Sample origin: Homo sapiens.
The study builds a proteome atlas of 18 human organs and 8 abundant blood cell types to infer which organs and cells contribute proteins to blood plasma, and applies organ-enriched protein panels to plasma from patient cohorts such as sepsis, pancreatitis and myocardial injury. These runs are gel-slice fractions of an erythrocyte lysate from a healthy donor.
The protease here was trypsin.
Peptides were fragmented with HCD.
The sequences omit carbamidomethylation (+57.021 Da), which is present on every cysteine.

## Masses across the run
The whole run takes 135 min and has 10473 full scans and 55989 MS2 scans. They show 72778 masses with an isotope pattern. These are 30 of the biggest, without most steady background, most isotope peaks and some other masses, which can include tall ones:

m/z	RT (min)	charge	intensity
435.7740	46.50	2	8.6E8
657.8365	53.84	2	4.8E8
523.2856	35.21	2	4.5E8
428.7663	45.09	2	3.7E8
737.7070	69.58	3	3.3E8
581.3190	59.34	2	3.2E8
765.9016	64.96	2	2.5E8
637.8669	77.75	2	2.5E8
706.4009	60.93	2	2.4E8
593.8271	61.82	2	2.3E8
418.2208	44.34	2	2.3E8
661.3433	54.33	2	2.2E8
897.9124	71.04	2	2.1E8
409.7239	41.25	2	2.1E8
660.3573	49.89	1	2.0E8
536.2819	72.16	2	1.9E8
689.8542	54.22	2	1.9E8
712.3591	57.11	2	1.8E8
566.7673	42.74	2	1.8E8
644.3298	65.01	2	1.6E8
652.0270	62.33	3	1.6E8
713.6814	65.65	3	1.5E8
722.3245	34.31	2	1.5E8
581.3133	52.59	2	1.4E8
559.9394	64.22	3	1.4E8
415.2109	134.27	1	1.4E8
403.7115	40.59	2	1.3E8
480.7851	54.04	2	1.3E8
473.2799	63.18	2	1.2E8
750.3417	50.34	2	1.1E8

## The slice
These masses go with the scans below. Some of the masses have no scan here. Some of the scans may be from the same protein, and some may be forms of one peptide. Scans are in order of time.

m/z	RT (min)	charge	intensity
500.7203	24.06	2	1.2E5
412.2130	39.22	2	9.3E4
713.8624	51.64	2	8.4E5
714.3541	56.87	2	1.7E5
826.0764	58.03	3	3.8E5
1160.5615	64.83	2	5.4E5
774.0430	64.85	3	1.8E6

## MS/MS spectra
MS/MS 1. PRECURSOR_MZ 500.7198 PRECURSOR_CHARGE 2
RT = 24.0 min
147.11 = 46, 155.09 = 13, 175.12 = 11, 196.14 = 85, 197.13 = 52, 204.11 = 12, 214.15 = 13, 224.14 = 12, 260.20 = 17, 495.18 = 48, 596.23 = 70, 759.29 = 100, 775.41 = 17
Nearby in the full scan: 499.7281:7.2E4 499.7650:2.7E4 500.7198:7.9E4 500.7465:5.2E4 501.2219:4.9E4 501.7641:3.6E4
Peak assignments:
175.12	y1 +R
495.18	y3 +CC
596.23	y4 +T
759.29	y5 +Y
224.14	b2-H2O
214.15	a2
Putative peptide: QIYTCCR (confident, 99%)
Protein: Proteasomal ATPase-associated factor 1 (PAAF1, Q9BRP4)

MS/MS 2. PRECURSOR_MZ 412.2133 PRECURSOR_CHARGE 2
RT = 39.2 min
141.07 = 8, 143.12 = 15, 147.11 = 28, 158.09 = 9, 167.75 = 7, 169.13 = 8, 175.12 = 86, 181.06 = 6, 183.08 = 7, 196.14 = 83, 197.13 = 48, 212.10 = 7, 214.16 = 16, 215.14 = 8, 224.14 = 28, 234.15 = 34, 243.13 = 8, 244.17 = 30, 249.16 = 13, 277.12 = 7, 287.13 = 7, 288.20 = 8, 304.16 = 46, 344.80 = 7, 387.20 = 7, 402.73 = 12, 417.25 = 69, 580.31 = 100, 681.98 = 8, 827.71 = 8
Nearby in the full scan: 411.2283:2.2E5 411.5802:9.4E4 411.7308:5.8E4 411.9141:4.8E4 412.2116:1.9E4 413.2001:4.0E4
Peak assignments: no ion series assigned
Putative peptide: no peptide assigned

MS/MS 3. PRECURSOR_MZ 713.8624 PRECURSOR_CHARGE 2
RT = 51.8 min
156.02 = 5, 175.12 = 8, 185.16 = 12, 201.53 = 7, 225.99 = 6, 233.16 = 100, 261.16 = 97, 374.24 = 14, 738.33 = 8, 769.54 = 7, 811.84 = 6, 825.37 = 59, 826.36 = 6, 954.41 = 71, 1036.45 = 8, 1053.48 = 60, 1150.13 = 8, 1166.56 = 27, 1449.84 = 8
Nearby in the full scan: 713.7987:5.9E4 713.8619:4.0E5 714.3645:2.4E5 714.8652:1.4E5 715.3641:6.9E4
Peak assignments:
175.12	y1 +R
738.33	y7
825.37	y8 +S
954.41	y9 +E
1053.48	y10 +V
1166.56	y11 +I
261.16	b2 +LF
374.24	b3 +I
1036.45	y10-NH3
233.16	a2
Putative peptide: LFIVESNSSSSTR (confident, 99%)
Protein: Glutamate--cysteine ligase regulatory subunit (GCLM, P48507)

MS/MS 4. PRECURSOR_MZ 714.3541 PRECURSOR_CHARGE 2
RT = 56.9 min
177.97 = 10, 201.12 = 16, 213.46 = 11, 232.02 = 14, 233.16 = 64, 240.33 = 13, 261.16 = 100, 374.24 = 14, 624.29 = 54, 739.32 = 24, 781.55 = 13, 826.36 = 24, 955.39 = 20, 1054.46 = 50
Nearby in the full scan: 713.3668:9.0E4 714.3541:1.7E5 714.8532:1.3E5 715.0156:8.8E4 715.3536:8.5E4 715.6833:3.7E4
Compared with scan 3, the neutral mass is about 0.98 Da heavier. Recurring here: scan 3's b2 and b3. Moved by the same mass: that scan's y7 to 739.32, y8 to 826.36, y9 to 955.39, y10 to 1054.46.
Peak assignments:
624.29	y6
739.32	y7 +N[Deamidated]
826.36	y8 +S
955.39	y9 +E
1054.46	y10 +V
261.16	b2 +LF
374.24	b3 +I
233.16	a2
Putative peptide: LFIVESN[Deamidated]SSSSTR (confident, 99%)
Protein: Glutamate--cysteine ligase regulatory subunit (GCLM, P48507)

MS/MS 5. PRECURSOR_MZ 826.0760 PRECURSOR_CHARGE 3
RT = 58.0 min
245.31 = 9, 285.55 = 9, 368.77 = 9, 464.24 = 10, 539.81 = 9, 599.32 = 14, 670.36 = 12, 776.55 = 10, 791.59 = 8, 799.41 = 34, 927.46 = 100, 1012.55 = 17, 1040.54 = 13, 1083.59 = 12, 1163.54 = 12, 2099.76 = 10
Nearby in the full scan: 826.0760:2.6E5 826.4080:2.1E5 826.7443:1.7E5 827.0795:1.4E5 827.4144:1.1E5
Peak assignments:
1163.54	y11
599.32	b7
670.36	b8 +A
799.41	b9 +E
927.46	b11 +AG
464.24	b11++
1040.54	b12 +I
1012.55	a12
Putative peptide: RAAAASAAEAGIATTGTEDSDDALLK (possible, 60%)
Protein: 26S proteasome non-ATPase regulatory subunit 4 (PSMD4, P55036), if the peptide is right

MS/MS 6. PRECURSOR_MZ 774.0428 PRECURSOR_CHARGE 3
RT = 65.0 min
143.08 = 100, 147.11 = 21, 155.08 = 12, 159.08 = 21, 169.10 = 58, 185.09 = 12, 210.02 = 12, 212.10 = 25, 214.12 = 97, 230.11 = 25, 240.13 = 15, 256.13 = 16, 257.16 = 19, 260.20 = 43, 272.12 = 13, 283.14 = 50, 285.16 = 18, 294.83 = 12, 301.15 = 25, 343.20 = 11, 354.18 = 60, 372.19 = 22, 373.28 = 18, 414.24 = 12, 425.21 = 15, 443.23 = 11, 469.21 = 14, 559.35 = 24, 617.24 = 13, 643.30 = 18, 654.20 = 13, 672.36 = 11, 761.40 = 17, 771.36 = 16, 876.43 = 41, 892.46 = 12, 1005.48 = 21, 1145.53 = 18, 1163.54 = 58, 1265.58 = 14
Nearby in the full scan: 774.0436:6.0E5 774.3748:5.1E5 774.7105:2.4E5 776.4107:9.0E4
Peak assignments:
147.11	y1 +K
260.20	y2 +L
373.28	y3 +L
559.35	y5 +DA
761.40	y7 +SD
876.43	y8 +D
1005.48	y9 +E
1163.54	y11 +GT
143.08	b2 +AA
214.12	b3 +A
285.16	b4 +A
372.19	b5 +S
443.23	b6 +A
643.30	b8 +AE
771.36	b10 +AG
1145.53	y11-H2O
354.18	b5-H2O
425.21	b6-H2O
257.16	a4
159.08	int(AS)
212.10	int(AAS-H2O)
230.11	int(AAS)
272.12	int(AAE)
301.15	int(AAAS)
343.20	int(GIAT)
Putative peptide: AAAASAAEAGIATTGTEDSDDALLK (confident, 99%)
Protein: 26S proteasome non-ATPase regulatory subunit 4 (PSMD4, P55036) (or a close relative)

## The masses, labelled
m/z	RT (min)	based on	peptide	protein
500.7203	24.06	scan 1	QIYTCCR	PAAF1
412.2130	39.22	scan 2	unlabelled	-
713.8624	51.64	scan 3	LFIVESNSSSSTR	GCLM
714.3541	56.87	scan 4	LFIVESN[Deamidated]SSSSTR	GCLM
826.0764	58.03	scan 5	RAAAASAAEAGIATTGTEDSDDALLK (uncertain)	PSMD4, if the peptide is right
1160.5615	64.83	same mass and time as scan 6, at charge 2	AAAASAAEAGIATTGTEDSDDALLK	PSMD4 (or a close relative)
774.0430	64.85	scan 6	AAAASAAEAGIATTGTEDSDDALLK	PSMD4 (or a close relative)